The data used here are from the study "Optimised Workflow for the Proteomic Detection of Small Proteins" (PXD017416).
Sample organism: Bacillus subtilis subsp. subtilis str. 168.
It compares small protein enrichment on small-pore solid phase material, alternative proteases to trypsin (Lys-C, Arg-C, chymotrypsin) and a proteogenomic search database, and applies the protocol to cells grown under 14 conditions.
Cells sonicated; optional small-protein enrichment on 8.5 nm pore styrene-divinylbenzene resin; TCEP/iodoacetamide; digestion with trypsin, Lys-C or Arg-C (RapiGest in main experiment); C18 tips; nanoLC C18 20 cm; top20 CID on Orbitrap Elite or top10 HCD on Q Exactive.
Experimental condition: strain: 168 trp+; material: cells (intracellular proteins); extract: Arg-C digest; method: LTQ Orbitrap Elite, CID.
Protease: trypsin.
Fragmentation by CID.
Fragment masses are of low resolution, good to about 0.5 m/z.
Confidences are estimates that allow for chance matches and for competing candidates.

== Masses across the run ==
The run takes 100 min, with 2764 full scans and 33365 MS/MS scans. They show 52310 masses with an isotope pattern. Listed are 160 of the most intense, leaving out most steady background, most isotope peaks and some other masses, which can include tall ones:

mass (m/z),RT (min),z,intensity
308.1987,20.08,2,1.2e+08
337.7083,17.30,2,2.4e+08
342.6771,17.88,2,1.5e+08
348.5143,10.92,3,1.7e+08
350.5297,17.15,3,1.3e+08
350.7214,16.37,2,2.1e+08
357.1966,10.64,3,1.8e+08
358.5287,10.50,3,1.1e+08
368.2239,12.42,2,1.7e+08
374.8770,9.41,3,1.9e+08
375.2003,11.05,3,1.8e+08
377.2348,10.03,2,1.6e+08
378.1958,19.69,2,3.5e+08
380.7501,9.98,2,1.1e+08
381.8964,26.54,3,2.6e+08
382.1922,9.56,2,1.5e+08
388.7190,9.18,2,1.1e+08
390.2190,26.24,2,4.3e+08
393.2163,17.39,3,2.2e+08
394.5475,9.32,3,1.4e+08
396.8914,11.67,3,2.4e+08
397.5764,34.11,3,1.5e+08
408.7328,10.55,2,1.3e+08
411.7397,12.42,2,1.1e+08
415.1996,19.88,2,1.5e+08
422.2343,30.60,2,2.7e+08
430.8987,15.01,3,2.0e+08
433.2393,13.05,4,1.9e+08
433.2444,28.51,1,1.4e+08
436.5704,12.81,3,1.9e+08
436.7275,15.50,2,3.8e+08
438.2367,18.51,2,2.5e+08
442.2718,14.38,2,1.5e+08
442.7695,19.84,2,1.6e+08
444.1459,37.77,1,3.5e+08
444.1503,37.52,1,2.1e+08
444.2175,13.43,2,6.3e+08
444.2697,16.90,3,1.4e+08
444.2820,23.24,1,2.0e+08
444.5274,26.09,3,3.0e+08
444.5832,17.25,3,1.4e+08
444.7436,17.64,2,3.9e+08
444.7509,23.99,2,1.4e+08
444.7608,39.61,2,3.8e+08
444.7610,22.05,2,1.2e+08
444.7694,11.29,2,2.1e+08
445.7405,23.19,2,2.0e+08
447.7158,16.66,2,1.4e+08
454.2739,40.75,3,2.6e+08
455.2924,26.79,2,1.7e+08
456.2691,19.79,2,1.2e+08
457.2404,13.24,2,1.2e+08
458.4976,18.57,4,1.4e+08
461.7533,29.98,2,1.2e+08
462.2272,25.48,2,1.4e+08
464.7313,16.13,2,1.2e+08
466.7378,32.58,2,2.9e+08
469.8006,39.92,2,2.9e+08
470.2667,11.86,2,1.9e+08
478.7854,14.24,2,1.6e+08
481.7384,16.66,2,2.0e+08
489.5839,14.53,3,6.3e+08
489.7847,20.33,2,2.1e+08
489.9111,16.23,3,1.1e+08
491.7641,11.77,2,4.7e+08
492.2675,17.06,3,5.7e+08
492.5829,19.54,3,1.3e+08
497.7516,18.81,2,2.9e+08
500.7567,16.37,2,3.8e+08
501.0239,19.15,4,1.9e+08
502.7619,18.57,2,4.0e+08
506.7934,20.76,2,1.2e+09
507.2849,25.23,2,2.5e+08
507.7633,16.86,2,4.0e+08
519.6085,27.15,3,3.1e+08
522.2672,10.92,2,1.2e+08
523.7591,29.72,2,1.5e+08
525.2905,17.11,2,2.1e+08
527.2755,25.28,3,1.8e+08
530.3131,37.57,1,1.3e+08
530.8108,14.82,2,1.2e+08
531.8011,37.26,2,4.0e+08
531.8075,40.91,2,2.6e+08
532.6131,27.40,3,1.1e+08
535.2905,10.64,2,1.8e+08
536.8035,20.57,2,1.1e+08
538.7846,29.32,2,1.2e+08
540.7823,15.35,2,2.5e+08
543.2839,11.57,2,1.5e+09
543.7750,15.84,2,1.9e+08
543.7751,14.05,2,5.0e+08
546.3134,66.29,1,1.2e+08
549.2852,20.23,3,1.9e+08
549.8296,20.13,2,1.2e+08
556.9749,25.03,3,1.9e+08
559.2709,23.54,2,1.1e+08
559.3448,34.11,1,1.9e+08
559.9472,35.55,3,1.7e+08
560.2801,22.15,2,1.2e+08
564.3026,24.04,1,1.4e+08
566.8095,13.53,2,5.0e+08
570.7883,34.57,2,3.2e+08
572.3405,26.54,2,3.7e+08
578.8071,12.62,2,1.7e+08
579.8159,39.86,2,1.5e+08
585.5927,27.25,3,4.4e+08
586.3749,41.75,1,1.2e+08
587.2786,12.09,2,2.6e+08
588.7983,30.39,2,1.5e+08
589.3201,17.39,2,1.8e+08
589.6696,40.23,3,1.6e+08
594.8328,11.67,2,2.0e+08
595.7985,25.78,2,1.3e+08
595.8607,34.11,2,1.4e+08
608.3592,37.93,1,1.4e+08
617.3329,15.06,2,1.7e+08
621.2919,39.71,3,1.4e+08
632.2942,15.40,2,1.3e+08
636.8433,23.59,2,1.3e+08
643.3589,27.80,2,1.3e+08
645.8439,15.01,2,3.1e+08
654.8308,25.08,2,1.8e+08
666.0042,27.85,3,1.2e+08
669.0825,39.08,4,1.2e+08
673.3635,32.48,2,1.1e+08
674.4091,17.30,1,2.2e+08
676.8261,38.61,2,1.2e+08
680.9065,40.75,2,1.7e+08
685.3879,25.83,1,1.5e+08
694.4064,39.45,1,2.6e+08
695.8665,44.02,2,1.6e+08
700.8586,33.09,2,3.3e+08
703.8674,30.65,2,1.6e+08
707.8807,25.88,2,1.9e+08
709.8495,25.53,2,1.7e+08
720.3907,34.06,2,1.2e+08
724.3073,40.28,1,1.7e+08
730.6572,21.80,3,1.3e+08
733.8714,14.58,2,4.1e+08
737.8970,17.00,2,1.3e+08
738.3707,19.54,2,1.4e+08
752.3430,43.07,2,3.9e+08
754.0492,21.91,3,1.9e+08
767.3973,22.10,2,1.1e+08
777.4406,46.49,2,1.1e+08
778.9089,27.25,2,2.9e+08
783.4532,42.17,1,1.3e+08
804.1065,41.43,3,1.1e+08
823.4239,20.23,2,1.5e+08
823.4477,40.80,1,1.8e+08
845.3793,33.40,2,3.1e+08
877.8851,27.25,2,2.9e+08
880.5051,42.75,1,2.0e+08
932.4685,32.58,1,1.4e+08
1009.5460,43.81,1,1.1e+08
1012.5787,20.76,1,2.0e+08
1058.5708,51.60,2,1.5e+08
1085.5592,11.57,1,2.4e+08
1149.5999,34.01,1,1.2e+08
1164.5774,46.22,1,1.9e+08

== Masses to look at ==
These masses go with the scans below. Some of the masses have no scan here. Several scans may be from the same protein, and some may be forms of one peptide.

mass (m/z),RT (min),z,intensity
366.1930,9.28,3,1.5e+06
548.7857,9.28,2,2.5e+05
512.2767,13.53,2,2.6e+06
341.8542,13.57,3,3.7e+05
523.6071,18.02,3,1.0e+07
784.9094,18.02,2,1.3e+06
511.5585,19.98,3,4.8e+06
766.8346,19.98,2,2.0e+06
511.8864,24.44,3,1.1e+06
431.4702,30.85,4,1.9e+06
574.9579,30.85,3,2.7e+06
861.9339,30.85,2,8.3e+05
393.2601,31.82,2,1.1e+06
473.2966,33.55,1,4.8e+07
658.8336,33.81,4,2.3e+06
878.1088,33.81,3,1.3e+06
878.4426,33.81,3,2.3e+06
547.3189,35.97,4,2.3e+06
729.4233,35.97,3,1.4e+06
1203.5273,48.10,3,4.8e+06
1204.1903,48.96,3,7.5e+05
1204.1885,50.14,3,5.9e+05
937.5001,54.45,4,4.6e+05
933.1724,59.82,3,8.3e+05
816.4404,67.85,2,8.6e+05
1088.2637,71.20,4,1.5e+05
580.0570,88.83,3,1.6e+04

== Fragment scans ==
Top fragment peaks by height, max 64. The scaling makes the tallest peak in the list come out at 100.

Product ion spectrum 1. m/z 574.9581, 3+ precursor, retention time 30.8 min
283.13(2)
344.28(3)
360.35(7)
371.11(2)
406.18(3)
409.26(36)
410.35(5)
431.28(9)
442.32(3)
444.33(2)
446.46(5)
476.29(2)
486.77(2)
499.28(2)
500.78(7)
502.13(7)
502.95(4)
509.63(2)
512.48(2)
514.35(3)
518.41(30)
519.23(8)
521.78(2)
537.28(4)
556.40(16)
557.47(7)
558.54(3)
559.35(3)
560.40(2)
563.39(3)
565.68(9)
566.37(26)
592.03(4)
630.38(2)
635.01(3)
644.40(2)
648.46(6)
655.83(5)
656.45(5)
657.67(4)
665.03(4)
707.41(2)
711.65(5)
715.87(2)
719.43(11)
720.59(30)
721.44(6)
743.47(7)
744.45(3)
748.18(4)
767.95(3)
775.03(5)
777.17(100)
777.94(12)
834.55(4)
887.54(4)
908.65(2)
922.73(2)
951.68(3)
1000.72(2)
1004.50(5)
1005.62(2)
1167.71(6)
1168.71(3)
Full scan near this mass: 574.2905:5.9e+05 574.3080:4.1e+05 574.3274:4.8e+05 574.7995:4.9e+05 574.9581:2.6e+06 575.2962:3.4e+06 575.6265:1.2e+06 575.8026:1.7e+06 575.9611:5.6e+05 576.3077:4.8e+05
Marked peaks: y3 +PHR at 409.26; y4 +F at 556.40; y5 +Y at 719.43; y6 +D at 834.55; y7²⁺ +G at 446.46; y11²⁺ at 655.83; y12²⁺ +E at 720.59; y13²⁺ +I at 777.17; y13³⁺ at 518.41; b10 at 1004.50; b11 +Y at 1167.71; b14²⁺ +FPH at 775.03; y3 iso1 at 410.35; y4 iso1 at 557.47; b10 iso1 at 1005.62; b11 iso1 at 1168.71
Best match: GIIEKAGYGDYFPHR [99%]
Protein: Putative dipeptidase YkvY (ykvY, O31689)

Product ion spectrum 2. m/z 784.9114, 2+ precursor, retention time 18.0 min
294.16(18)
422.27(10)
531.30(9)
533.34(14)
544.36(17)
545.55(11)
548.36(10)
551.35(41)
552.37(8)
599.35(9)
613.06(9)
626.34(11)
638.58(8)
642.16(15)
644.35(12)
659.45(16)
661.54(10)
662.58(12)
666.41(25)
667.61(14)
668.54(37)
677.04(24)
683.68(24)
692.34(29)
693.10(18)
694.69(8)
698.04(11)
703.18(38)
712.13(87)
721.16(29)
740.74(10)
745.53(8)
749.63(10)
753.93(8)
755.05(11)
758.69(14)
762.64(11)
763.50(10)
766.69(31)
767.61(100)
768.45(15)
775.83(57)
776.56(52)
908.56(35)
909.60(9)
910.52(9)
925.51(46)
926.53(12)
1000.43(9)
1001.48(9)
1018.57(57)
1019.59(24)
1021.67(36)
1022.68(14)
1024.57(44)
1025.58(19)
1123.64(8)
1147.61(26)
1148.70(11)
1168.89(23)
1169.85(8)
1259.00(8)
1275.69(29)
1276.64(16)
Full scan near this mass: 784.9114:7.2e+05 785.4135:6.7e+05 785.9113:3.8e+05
Marked peaks: y2 +FK at 294.16; y3 +K at 422.27; y4 +E at 551.35; y5 +D at 666.41; y7 +NK at 908.56; y8 +L at 1021.67; y10²⁺ +NF at 642.16; y12²⁺ +NT at 749.63; b5 at 548.36; b6 +L at 661.54; b9 +NKD at 1018.57; b10 +E at 1147.61; b11 +K at 1275.69; b11²⁺ at 638.58; b12²⁺ +F at 712.13; y4-H2O at 533.34; b5-NH3 at 531.30; b6-NH3 at 644.35; b9-NH3 at 1001.48; p-H2O²⁺ at 775.83; y4 iso1 at 552.37; y5 iso1 at 667.61; y7 iso1 at 909.60; b9 iso1 at 1019.59; y8 iso1 at 1022.68; b10 iso1 at 1148.70; b11 iso1 at 1276.64
Best match: ANTNFLNKDEKFK [99%]
Protein: Adenosine 5'-phosphosulfate reductase 1 (cysH, P94498)

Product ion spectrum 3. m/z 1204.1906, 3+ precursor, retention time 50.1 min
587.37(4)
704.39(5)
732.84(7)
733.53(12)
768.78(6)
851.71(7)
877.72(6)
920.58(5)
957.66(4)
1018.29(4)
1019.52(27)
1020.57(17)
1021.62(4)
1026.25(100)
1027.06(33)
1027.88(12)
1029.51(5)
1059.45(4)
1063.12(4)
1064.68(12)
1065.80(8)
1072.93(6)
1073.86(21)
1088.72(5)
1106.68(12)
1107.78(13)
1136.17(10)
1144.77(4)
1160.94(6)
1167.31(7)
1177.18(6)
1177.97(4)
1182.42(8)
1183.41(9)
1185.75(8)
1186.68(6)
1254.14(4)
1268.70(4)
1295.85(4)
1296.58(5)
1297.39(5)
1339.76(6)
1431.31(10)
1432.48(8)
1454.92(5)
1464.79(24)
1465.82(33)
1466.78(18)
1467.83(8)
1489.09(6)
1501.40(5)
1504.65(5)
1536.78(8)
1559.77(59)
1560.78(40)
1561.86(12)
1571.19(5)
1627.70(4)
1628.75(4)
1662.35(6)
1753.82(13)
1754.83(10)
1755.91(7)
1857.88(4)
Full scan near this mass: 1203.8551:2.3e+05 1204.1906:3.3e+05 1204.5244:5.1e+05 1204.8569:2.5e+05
Marked peaks: no assignments
Best match: unknown

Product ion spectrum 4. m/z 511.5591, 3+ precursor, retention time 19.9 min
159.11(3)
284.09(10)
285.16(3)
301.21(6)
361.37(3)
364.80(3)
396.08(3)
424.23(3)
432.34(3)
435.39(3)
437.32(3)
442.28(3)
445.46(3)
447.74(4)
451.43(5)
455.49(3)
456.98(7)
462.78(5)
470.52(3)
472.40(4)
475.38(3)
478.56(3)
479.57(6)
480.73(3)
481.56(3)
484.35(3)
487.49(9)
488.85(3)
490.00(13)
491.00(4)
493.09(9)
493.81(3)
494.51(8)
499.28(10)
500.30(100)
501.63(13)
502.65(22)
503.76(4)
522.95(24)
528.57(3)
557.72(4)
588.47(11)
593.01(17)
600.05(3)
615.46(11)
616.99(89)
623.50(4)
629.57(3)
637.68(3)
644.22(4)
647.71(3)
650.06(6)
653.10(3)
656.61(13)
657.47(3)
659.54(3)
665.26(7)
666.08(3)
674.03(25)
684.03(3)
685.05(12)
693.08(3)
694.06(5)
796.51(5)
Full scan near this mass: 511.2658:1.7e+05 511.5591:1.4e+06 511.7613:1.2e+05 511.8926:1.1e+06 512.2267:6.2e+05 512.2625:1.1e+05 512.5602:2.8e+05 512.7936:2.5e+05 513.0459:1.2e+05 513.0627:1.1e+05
Marked peaks: y5 at 615.46; y8²⁺ +KTE at 487.49; y9²⁺ +A at 522.95; y10²⁺ +M at 588.47; y11²⁺ +G at 616.99; y12²⁺ +N at 674.03; b2 +WN at 301.21; b2-NH3 at 284.09
Best match: WNGMAKTEC(+57.02)GLHE [99%]
Protein: Adenosine 5'-phosphosulfate reductase 1 (cysH, P94498)

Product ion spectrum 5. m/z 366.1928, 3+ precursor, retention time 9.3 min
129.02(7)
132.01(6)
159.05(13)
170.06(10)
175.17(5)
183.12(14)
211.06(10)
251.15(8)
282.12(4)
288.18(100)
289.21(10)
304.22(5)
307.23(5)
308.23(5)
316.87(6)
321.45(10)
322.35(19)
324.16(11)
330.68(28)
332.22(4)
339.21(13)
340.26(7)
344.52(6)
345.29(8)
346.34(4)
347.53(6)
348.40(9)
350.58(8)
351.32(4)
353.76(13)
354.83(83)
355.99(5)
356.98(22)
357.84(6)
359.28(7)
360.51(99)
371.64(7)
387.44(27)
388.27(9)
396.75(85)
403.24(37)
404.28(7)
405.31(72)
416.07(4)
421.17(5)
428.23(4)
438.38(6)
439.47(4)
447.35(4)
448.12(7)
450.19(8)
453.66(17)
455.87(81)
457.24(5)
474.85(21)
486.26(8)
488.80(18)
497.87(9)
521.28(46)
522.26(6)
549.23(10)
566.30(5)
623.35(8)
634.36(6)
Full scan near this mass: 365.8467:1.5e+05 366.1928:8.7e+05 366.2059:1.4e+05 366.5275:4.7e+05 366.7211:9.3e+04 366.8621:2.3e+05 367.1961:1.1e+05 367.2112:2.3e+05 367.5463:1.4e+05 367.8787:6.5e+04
Marked peaks: y1 +R at 175.17; y2 +I at 288.18; y3 +D at 403.24; y5²⁺ +QK at 330.68; y6²⁺ +N at 387.44; y7²⁺ +H at 455.87; b2 +WH at 324.16; b4 +NQ at 566.30; b6²⁺ +KD at 405.31; p-H2O³⁺ at 360.51; imm(W) at 159.05; y3 iso1 at 404.28
Best match: WHNQKDIR [99%]
Protein: (R,R)-butanediol dehydrogenase (bdhA, O34788)

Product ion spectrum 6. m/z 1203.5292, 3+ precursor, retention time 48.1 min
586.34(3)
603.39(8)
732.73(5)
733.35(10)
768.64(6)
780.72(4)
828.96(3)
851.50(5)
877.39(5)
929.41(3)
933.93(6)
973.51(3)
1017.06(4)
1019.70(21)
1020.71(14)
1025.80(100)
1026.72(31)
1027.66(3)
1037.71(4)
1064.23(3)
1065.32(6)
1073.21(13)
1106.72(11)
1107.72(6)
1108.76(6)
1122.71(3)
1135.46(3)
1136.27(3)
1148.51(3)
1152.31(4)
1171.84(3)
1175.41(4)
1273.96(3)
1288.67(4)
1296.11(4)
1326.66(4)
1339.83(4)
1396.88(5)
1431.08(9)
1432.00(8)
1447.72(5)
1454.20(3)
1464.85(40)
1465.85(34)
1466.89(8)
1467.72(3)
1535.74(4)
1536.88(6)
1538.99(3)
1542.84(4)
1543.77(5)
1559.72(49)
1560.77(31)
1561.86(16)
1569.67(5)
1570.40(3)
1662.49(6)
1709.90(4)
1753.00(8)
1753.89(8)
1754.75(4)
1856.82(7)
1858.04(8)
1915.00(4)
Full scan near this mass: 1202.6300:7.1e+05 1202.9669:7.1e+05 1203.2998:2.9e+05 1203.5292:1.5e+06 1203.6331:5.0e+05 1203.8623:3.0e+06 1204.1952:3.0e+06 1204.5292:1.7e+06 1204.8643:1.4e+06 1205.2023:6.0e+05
Marked peaks: y5 at 603.39; y7 +FT at 851.50; y9 +PA at 1019.70; y10 +S at 1106.72; y13 +PC(+57.02)T at 1464.85; y14 +A at 1535.74; y14²⁺ at 768.64; y16 +GC(+57.02) at 1753.00; y19²⁺ +PSI at 1025.80; y26²⁺ at 1431.08; y28²⁺ +YN at 1569.67; b11 at 1339.83; b12 +G at 1396.88; b13 +Y at 1559.72; b13²⁺ at 780.72; b16 +PSI at 1856.82; b18²⁺ +GC(+57.02) at 1037.71; b19²⁺ +A at 1073.21; y5-NH3 at 586.34; y13-NH3 at 1447.72; b13-NH3 at 1542.84; y9 iso1 at 1020.71; y10 iso1 at 1107.72; y13 iso1 at 1465.85; b13-NH3 iso1 at 1543.77; b13 iso1 at 1560.77; y16 iso1 at 1753.89
Best match: NELDYNPLHDQGYPSIGC(+57.02)APC(+57.02)TSPAFTAEDLR [90%]
Protein: Adenosine 5'-phosphosulfate reductase 1 (cysH, P94498)

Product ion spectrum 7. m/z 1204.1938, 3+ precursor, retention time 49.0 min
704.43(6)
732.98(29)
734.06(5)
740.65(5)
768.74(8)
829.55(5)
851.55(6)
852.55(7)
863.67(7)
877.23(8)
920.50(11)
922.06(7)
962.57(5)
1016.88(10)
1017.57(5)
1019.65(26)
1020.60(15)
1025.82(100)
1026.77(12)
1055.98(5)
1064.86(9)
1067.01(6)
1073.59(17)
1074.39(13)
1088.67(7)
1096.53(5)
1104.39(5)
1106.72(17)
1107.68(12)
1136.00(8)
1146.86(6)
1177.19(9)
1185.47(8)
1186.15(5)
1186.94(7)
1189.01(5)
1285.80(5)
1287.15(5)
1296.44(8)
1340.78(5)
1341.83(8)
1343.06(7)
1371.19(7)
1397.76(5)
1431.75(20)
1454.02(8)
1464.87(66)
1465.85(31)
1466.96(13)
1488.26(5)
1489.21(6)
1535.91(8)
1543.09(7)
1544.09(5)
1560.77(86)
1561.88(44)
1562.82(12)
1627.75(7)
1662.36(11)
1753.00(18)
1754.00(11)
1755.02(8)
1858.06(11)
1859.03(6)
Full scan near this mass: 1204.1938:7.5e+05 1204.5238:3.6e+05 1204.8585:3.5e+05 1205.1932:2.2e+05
Marked peaks: no assignments
Best match: unassigned

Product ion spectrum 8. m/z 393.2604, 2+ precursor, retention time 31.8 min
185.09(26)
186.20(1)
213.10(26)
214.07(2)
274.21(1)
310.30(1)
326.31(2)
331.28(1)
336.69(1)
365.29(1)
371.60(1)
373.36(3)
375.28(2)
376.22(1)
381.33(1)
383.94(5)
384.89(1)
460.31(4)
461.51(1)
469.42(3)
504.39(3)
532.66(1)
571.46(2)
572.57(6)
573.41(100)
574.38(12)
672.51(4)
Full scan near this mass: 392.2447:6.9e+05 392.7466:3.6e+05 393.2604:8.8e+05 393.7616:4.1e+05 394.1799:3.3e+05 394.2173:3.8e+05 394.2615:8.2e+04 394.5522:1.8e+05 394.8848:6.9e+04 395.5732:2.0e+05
Marked peaks: y3 +ALK at 331.28; y4 +E at 460.31; y5 +I at 573.41; y6 +V at 672.51; b2 +LV at 213.10; b3 +I at 326.31; a2 at 185.09; y4 iso1 at 461.51; y5 iso1 at 574.38
Best match: LVIEALK [98%]
Protein: (R,R)-butanediol dehydrogenase (bdhA, O34788)

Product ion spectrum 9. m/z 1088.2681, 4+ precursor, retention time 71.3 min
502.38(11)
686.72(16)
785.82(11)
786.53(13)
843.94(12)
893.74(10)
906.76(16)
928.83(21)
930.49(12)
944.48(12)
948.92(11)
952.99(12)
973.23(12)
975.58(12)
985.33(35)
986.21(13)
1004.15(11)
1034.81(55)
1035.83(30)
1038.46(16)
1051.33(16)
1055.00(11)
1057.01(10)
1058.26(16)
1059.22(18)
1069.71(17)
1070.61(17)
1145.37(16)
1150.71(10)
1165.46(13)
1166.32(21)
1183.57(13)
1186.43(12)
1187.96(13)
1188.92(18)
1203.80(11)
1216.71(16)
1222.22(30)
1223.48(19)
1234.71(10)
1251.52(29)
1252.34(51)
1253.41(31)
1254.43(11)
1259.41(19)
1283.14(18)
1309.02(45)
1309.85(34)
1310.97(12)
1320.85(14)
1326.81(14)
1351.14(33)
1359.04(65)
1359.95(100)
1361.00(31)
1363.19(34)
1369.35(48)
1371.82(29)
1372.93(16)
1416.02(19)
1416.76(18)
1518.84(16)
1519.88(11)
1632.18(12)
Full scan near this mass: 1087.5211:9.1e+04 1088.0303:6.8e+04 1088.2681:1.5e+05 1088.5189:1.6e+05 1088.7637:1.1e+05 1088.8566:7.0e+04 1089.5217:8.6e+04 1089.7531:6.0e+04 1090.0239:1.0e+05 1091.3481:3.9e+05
Marked peaks: y4 at 502.38; y14²⁺ at 843.94; y17²⁺ +LAV at 985.33; y20²⁺ +YVV at 1166.32; y21²⁺ +D at 1223.48; y22²⁺ +G at 1252.34; y24²⁺ +TN(+0.98) at 1359.95; y25²⁺ +I at 1416.76; y32³⁺ at 1222.22; y36³⁺ at 1369.35; b12 at 1371.82; b13 +F at 1518.84; b17²⁺ at 952.99; b23²⁺ at 1283.14; b36³⁺ at 1359.04; b7 or y13²⁺ at 786.53; b12 iso1 at 1372.93; b13 iso1 at 1519.88
Best match: MIEEAIVNLTKEFITN(+0.98)GDYVVLAVDSHDEGDQ(+0.98)YHPETR [50%]; or MIEEAIVN(+0.98)LTKEFITNGDYVVLAVDSHDEGDQYHPETR at M+1 [25%]; or MIEEAIVNLTKEFITNGDYVVLAVDSHDEGDQ(+0.98)YHPETR at M+1 [10%]; or MIEEAIVN(+0.98)LTKEFITNGDYVVLAVDSHDEGDQ(+0.98)YHPETR [5%]
Protein: Uncharacterized isochorismatase family protein PncA (pncA, O32091)

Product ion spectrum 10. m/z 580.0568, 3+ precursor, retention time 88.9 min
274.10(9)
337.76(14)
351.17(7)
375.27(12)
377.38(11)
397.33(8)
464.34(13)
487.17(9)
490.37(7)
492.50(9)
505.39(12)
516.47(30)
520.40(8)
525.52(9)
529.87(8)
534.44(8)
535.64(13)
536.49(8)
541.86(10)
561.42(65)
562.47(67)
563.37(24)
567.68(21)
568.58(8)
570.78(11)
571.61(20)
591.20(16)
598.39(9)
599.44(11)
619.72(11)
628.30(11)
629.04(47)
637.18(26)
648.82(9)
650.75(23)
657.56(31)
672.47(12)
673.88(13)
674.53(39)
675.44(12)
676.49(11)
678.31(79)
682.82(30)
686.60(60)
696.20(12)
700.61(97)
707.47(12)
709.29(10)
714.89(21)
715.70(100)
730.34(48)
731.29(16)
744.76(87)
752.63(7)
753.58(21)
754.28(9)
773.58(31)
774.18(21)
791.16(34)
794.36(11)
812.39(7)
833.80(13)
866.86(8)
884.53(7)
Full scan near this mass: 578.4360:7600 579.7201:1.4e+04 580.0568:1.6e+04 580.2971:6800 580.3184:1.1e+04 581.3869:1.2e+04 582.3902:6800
Marked peaks: no assignments
Best match: no peptide assigned

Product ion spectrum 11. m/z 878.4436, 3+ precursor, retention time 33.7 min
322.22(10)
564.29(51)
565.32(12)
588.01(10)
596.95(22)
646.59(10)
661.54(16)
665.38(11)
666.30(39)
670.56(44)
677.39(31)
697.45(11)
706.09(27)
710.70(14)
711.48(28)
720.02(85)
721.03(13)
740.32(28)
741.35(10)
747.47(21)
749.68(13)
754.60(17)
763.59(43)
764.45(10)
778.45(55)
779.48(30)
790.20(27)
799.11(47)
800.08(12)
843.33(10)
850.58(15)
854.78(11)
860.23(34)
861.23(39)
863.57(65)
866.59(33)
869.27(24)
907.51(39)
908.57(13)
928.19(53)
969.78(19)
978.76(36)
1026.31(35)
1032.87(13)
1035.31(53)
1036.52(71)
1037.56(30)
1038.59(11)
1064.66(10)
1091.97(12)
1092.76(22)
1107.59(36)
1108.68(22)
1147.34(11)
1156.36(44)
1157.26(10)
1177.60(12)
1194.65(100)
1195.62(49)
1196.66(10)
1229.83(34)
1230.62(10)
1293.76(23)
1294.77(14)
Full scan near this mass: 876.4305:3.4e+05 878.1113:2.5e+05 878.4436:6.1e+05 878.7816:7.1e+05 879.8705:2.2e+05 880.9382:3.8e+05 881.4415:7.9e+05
Marked peaks: y2 +FR at 322.22; y4 +NQ at 564.29; y5 +L at 677.39; y7 +ET at 907.51; y8 +E at 1036.52; y9 +A at 1107.59; y10 +S at 1194.65; y11 +V at 1293.76; b11 at 1064.66; b12²⁺ +Q at 596.95; b13²⁺ +F at 670.56; b14²⁺ +V at 720.02; b15²⁺ +S at 763.59; b16²⁺ +A at 799.11; b17²⁺ +E at 863.57; b19²⁺ +ET at 978.76; b20²⁺ +L at 1035.31; b21²⁺ +N at 1091.97; b22²⁺ +Q at 1156.36; b23²⁺ +F at 1229.83; y10-NH3 at 1177.60; b12-H2O²⁺ at 588.01; b13-H2O²⁺ at 661.54; b15-H2O²⁺ at 754.60; b22-H2O²⁺ at 1147.34; y6 or b7 at 778.45; y17²⁺ or b18²⁺ at 928.19; y4 iso1 at 565.32; y8 iso1 at 1037.56; y9 iso1 at 1108.68; y10 iso1 at 1195.62; y11 iso1 at 1294.77
Best match: AEQLKHATGGAQFVSAEETLNQFR at M+1 [98%]
Protein: Putative dipeptidase YkvY (ykvY, O31689)

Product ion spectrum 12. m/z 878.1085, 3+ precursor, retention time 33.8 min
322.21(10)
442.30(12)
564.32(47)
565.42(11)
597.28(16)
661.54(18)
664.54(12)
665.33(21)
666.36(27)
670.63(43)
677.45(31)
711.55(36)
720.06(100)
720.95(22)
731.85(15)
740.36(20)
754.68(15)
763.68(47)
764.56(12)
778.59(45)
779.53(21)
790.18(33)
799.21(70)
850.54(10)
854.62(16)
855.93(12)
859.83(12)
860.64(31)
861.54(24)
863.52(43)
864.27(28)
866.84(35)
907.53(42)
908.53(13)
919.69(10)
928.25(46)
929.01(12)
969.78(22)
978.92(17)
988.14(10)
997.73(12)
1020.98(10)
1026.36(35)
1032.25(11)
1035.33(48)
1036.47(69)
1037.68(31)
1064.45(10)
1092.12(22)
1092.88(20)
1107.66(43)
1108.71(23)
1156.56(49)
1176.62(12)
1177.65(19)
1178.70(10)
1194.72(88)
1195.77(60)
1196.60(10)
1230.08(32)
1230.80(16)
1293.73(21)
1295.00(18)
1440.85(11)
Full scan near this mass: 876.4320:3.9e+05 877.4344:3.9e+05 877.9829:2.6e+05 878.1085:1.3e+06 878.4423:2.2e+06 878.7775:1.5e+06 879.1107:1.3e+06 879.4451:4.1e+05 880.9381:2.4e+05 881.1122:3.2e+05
Marked peaks: y2 +FR at 322.21; y4 +NQ at 564.32; y5 +L at 677.45; y7 +ET at 907.53; y8 +E at 1036.47; y9 +A at 1107.66; y10 +S at 1194.72; y11 +V at 1293.73; y12 +F at 1440.85; y19²⁺ at 1032.25; b4 at 442.30; b11 at 1064.45; b12²⁺ +Q at 597.28; b13²⁺ +F at 670.63; b14²⁺ +V at 720.06; b15²⁺ +S at 763.68; b16²⁺ +A at 799.21; b17²⁺ +E at 863.52; b19²⁺ +ET at 978.92; b20²⁺ +L at 1035.33; b21²⁺ +N at 1092.12; b22²⁺ +Q at 1156.56; b23²⁺ +F at 1230.08; y10-H2O at 1176.62; y10-NH3 at 1177.65; b13-H2O²⁺ at 661.54; b15-H2O²⁺ at 754.68; b16-H2O²⁺ at 790.18; b19-H2O²⁺ at 969.78; y6 or b7 at 778.59; b17-H2O²⁺ or y23³⁺ at 854.62; y17²⁺ or b18²⁺ at 928.25; y4 iso1 at 565.42; y7 iso1 at 908.53; y9 iso1 at 1108.71; y10-NH3 iso1 at 1178.70; y10 iso1 at 1195.77
Best match: AEQLKHATGGAQFVSAEETLNQFR [99%]
Protein: Putative dipeptidase YkvY (ykvY, O31689)

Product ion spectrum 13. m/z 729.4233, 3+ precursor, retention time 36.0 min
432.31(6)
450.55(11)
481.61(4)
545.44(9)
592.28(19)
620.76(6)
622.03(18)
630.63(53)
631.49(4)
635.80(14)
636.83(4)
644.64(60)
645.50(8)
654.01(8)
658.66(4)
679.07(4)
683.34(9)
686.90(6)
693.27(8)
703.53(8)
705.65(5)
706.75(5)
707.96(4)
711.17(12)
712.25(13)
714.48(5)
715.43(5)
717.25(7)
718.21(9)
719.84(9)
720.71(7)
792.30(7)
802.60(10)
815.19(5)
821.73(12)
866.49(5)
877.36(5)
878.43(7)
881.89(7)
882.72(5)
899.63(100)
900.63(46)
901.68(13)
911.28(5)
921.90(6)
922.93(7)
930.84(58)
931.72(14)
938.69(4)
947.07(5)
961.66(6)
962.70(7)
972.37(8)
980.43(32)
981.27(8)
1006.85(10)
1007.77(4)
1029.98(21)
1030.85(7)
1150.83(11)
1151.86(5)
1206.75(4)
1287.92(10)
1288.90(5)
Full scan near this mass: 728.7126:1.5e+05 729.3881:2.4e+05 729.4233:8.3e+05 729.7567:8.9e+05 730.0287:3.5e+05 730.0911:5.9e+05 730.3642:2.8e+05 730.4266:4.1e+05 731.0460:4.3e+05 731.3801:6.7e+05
Marked peaks: y5 at 545.44; y7 +AW at 802.60; y8 +P at 899.63; y8²⁺ at 450.55; y13²⁺ at 683.34; y17²⁺ at 930.84; y18²⁺ +V at 980.43; y19²⁺ +V at 1029.98; b11 at 1150.83; b12 +H at 1287.92; b12²⁺ at 644.64; b13²⁺ +P at 693.27; b15²⁺ +AW at 821.73; y6-NH3 at 714.48; b19²⁺ or b9 at 1006.85; y8 iso1 at 900.63; b11 iso1 at 1151.86; b12 iso1 at 1288.90
Best match: KVVPLREALSGHPAWLSGLR [99%]
Protein: Adenosine 5'-phosphosulfate reductase 1 (cysH, P94498)

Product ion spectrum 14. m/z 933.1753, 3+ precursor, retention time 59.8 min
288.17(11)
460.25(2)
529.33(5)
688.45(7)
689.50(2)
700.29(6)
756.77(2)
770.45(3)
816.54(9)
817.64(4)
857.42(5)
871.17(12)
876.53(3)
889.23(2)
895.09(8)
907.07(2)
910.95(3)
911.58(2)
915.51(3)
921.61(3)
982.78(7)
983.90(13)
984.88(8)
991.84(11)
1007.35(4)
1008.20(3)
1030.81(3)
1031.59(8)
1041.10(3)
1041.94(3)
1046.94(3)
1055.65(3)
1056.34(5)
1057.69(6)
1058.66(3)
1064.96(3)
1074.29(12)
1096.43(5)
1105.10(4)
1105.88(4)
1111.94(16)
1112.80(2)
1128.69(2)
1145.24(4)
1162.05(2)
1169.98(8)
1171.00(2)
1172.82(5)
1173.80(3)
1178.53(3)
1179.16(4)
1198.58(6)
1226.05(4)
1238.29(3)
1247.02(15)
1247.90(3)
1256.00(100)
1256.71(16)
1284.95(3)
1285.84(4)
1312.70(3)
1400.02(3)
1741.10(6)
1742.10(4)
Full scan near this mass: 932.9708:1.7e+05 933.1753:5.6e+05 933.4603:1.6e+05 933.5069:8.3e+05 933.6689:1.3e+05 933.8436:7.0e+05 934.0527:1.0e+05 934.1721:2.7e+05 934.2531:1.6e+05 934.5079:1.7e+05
Marked peaks: no assignments
Best match: unassigned

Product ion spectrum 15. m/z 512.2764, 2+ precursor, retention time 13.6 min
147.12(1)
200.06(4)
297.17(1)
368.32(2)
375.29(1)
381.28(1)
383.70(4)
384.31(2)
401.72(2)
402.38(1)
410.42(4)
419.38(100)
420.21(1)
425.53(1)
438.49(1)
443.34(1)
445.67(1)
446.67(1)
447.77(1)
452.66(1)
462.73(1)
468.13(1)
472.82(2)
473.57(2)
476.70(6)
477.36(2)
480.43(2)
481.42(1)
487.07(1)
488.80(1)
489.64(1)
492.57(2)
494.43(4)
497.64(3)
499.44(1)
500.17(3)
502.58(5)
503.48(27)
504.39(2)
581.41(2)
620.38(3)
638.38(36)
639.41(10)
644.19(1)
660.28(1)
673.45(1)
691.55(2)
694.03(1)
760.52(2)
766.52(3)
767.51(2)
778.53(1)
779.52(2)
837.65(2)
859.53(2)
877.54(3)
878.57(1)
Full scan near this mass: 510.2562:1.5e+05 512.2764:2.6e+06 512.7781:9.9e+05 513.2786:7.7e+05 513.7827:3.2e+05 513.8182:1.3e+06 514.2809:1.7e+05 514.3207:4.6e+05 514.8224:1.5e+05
Marked peaks: y5 at 581.41; y6 +G at 638.38; y7 +K at 766.52; y7²⁺ at 383.70; y8 +A at 837.65; y8²⁺ at 419.38; b9 at 877.54; y6-H2O at 620.38; y8-H2O²⁺ at 410.42; b4-H2O at 368.32; b9-H2O at 859.53; p-H2O²⁺ at 503.48; y6 iso1 at 639.41; y7 iso1 at 767.51; b9 iso1 at 878.57
Best match: ADAKGTFSVK [99%]
Protein: Cell wall-associated protease (wprA, P54423)

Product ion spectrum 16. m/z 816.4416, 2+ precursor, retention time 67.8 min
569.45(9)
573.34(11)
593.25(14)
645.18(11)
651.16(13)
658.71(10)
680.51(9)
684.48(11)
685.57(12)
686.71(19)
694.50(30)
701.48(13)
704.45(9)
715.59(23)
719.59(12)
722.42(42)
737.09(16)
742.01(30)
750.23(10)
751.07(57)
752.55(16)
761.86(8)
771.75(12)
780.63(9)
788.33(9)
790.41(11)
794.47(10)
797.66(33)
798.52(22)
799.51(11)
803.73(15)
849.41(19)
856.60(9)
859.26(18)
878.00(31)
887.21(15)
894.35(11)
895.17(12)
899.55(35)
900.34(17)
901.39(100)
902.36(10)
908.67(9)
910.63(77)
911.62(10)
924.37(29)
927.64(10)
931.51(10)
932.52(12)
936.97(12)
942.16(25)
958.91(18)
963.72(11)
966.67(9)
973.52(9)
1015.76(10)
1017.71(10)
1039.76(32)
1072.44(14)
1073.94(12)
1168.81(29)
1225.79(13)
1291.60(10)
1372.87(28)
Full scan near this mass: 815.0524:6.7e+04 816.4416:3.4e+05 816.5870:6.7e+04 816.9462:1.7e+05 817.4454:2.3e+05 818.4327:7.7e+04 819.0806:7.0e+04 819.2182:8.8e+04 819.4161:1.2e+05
Marked peaks: y7 at 722.42; b5 at 569.45; b6 +D at 684.48; b7 +L at 797.66; b8 +I at 910.63; b9 +E at 1039.76; b10 +E at 1168.81; b11 +G at 1225.79; b12 +F at 1372.87; b14²⁺ +GA at 751.07; y7-H2O at 704.45; b7-NH3 at 780.63; b8 iso1 at 911.62
Best match: KIVLDDLIEEGFGAL [99%]
Protein: (R,R)-butanediol dehydrogenase (bdhA, O34788)

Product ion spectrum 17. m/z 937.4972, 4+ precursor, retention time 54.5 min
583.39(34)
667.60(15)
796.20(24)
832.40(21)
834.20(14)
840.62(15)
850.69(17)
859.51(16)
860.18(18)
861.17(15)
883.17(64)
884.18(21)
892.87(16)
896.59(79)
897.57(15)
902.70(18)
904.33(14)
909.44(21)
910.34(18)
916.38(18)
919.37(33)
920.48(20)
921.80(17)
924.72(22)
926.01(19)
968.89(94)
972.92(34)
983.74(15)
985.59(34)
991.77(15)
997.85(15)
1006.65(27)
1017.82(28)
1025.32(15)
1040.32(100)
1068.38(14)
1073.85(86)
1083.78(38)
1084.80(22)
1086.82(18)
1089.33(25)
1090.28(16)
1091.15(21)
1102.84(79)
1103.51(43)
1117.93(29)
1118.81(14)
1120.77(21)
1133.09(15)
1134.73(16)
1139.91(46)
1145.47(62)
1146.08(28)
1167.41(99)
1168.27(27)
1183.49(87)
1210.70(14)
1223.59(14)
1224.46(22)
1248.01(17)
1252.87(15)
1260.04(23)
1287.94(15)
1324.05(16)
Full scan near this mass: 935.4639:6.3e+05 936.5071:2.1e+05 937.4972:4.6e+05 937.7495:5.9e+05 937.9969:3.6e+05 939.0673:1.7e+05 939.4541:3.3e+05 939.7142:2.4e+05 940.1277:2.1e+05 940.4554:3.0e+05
Marked peaks: y9 at 1083.78; y11²⁺ +IH at 667.60; y15²⁺ at 860.18; y16²⁺ +E at 924.72; y17²⁺ +W at 1017.82; y19²⁺ +SI at 1117.93; y20²⁺ +V at 1167.41; y21²⁺ +I at 1223.59; y23³⁺ +TV at 883.17; y26³⁺ +AGE at 968.89; y28³⁺ +TI at 1040.32; y30³⁺ +ST at 1102.84; y31³⁺ +Q at 1145.47; y29³⁺ or y18²⁺ at 1073.85; y9 iso1 at 1084.80
Best match: QAIQSTTIAGETVIVSIWEKGAEIHPNDIVIKER at M+1 [65%]; or Q(+0.98)AIQSTTIAGETVIVSIWEKGAEIHPNDIVIKER [15%]; or QAIQSTTIAGETVIVSIWEKGAEIHPN(+0.98)DIVIKER [10%]; or QAIQ(+0.98)STTIAGETVIVSIWEKGAEIHPNDIVIKER [5%]
Protein: (R,R)-butanediol dehydrogenase (bdhA, O34788)

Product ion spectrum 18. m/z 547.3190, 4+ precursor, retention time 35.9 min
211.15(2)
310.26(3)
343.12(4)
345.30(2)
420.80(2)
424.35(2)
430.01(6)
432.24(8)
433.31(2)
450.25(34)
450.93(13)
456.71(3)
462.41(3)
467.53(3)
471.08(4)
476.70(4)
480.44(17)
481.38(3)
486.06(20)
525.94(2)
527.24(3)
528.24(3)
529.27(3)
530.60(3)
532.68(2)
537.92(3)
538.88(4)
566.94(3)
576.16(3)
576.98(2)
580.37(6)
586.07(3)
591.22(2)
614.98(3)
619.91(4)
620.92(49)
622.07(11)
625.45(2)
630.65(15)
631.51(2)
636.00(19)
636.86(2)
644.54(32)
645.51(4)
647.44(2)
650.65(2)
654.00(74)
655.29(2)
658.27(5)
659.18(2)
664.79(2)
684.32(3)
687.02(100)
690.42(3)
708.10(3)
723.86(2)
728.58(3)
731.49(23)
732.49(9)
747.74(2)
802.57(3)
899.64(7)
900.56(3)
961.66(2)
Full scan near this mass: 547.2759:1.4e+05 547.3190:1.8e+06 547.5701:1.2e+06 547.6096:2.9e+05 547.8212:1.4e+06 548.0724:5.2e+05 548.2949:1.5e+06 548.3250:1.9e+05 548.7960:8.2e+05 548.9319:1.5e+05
Same neutral mass as scan 13, at another charge and at about the same time. Recurring here: that scan's b12²⁺, y7, y8 and y8²⁺.
Marked peaks: y4 at 432.24; y6 +WL at 731.49; y7 +A at 802.57; y8 +P at 899.64; y8²⁺ at 450.25; y17³⁺ at 620.92; y18³⁺ +V at 654.00; y19³⁺ +V at 687.02; b4 at 424.35; b12²⁺ at 644.54; b14²⁺ +PA at 728.58; b14³⁺ at 486.06; b2-NH3 at 211.15; b3-NH3 at 310.26; y4 iso1 at 433.31; y6 iso1 at 732.49; y8 iso1 at 900.56
Best match: KVVPLREALSGHPAWLSGLR [99%]
Protein: Adenosine 5'-phosphosulfate reductase 1 (cysH, P94498)

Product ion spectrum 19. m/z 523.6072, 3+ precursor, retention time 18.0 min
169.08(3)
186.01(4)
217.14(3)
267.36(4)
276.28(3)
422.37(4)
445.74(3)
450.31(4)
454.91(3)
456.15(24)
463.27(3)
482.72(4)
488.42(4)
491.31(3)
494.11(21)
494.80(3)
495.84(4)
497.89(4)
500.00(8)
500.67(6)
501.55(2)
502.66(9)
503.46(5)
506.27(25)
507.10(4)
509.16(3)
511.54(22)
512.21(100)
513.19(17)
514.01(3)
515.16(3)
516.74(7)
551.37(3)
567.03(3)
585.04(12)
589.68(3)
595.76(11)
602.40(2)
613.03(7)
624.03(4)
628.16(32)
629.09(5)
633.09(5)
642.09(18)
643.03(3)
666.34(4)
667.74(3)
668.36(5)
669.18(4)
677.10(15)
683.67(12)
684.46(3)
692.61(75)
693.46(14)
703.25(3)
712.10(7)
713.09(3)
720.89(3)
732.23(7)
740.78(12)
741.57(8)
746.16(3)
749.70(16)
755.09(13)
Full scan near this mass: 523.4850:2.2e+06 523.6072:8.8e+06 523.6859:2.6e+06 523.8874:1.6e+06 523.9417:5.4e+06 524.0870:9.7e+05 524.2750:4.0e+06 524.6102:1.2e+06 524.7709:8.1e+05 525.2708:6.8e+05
The same neutral mass as scan 2, in a different charge state and at about the same time. The peaks in common include scan 2's y3, y4, y5, y10²⁺ and y12²⁺.
Marked peaks: y3 +KFK at 422.37; y4 +E at 551.37; y5 +D at 666.34; y8²⁺ +LNK at 511.54; y9²⁺ +F at 585.04; y10²⁺ +N at 642.09; y11²⁺ +T at 692.61; y12²⁺ +N at 749.70; y12³⁺ at 500.00; b2 +AN at 186.01
Best match: ANTNFLNKDEKFK [99%]
Protein: Adenosine 5'-phosphosulfate reductase 1 (cysH, P94498)

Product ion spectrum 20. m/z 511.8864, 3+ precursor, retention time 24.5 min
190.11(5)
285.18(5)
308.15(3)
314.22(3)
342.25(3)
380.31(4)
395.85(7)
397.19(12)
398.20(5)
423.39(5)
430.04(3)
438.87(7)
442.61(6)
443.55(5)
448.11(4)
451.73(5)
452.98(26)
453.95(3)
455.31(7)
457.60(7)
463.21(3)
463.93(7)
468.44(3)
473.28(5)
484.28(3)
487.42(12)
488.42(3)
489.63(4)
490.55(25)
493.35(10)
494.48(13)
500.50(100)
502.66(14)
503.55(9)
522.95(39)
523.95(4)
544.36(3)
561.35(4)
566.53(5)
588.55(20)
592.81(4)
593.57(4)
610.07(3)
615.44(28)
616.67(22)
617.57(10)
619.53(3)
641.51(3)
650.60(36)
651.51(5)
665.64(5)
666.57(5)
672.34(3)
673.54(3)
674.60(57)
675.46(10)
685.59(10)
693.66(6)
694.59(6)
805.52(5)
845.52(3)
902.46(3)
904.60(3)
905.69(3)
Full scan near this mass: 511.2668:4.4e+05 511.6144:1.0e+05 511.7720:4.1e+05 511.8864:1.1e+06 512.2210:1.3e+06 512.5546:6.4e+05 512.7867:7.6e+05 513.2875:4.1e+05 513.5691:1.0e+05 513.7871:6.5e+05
Relative to scan 4, this peptide measures about 0.98 Da heavier. Recurring here: that scan's y5, y8²⁺, y9²⁺ and y10²⁺.
Marked peaks: y4 at 455.31; y5 +C(+57.02) at 615.44; y7 +TE at 845.52; y7²⁺ at 423.39; y8²⁺ +K at 487.42; y9²⁺ +A at 522.95; y10²⁺ +M at 588.55; y12²⁺ +N(+0.98)G at 674.60; b4 at 490.55; b5 +A at 561.35; b7²⁺ +KT at 395.85; y3-H2O at 380.31; b3-NH3 at 342.25; b5-NH3 at 544.36
Best match: WN(+0.98)GMAKTEC(+57.02)GLHE [98%]
Protein: Adenosine 5'-phosphosulfate reductase 1 (cysH, P94498)

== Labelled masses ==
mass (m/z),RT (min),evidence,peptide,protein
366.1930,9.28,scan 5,WHNQKDIR,bdhA
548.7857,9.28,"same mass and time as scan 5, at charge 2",WHNQKDIR,bdhA
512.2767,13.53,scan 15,ADAKGTFSVK,wprA
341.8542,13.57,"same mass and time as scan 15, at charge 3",ADAKGTFSVK,wprA
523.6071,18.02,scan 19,ANTNFLNKDEKFK,cysH
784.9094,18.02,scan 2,ANTNFLNKDEKFK,cysH
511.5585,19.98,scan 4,WNGMAKTEC(+57.02)GLHE,cysH
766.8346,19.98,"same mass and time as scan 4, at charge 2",WNGMAKTEC(+57.02)GLHE,cysH
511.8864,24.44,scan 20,WN(+0.98)GMAKTEC(+57.02)GLHE,cysH
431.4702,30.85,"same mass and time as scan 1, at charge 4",GIIEKAGYGDYFPHR,ykvY
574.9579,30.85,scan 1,GIIEKAGYGDYFPHR,ykvY
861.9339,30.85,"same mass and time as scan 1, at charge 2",GIIEKAGYGDYFPHR,ykvY
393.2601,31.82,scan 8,LVIEALK,bdhA
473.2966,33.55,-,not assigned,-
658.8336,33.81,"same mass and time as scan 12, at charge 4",AEQLKHATGGAQFVSAEETLNQFR,ykvY
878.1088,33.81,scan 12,AEQLKHATGGAQFVSAEETLNQFR,ykvY
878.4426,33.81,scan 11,AEQLKHATGGAQFVSAEETLNQFR at M+1,ykvY
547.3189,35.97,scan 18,KVVPLREALSGHPAWLSGLR,cysH
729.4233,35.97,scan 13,KVVPLREALSGHPAWLSGLR,cysH
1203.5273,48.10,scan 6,NELDYNPLHDQGYPSIGC(+57.02)APC(+57.02)TSPAFTAEDLR,cysH
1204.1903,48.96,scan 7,not assigned,-
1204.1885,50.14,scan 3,not assigned,-
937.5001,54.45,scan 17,QAIQSTTIAGETVIVSIWEKGAEIHPNDIVIKER at M+1 (uncertain),bdhA
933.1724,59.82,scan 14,not assigned,-
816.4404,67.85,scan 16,KIVLDDLIEEGFGAL,bdhA
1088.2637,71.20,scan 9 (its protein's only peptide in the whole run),MIEEAIVNLTKEFITN(+0.98)GDYVVLAVDSHDEGDQ(+0.98)YHPETR (modification uncertain),pncA (rests on one peptide)
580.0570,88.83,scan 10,not assigned,-

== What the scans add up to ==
- Scans 1, 11 and 12: 2 peptides of Putative dipeptidase YkvY (ykvY, O31689). These scans cover residues 112-135 and 280-294 of its 363 residues.
- Scans 2, 4, 6, 13, 18, 19 and 20: 4 peptides of Adenosine 5'-phosphosulfate reductase 1 (cysH, P94498). These scans cover residues 125-144, 152-164, 186-217 and 221-233 of its 233 residues.
- Scans 5, 8, 16 and 17: 4 peptides of (R,R)-butanediol dehydrogenase (bdhA, O34788). These scans cover residues 6-13, 183-189, 252-285 and 318-332 of its 346 residues.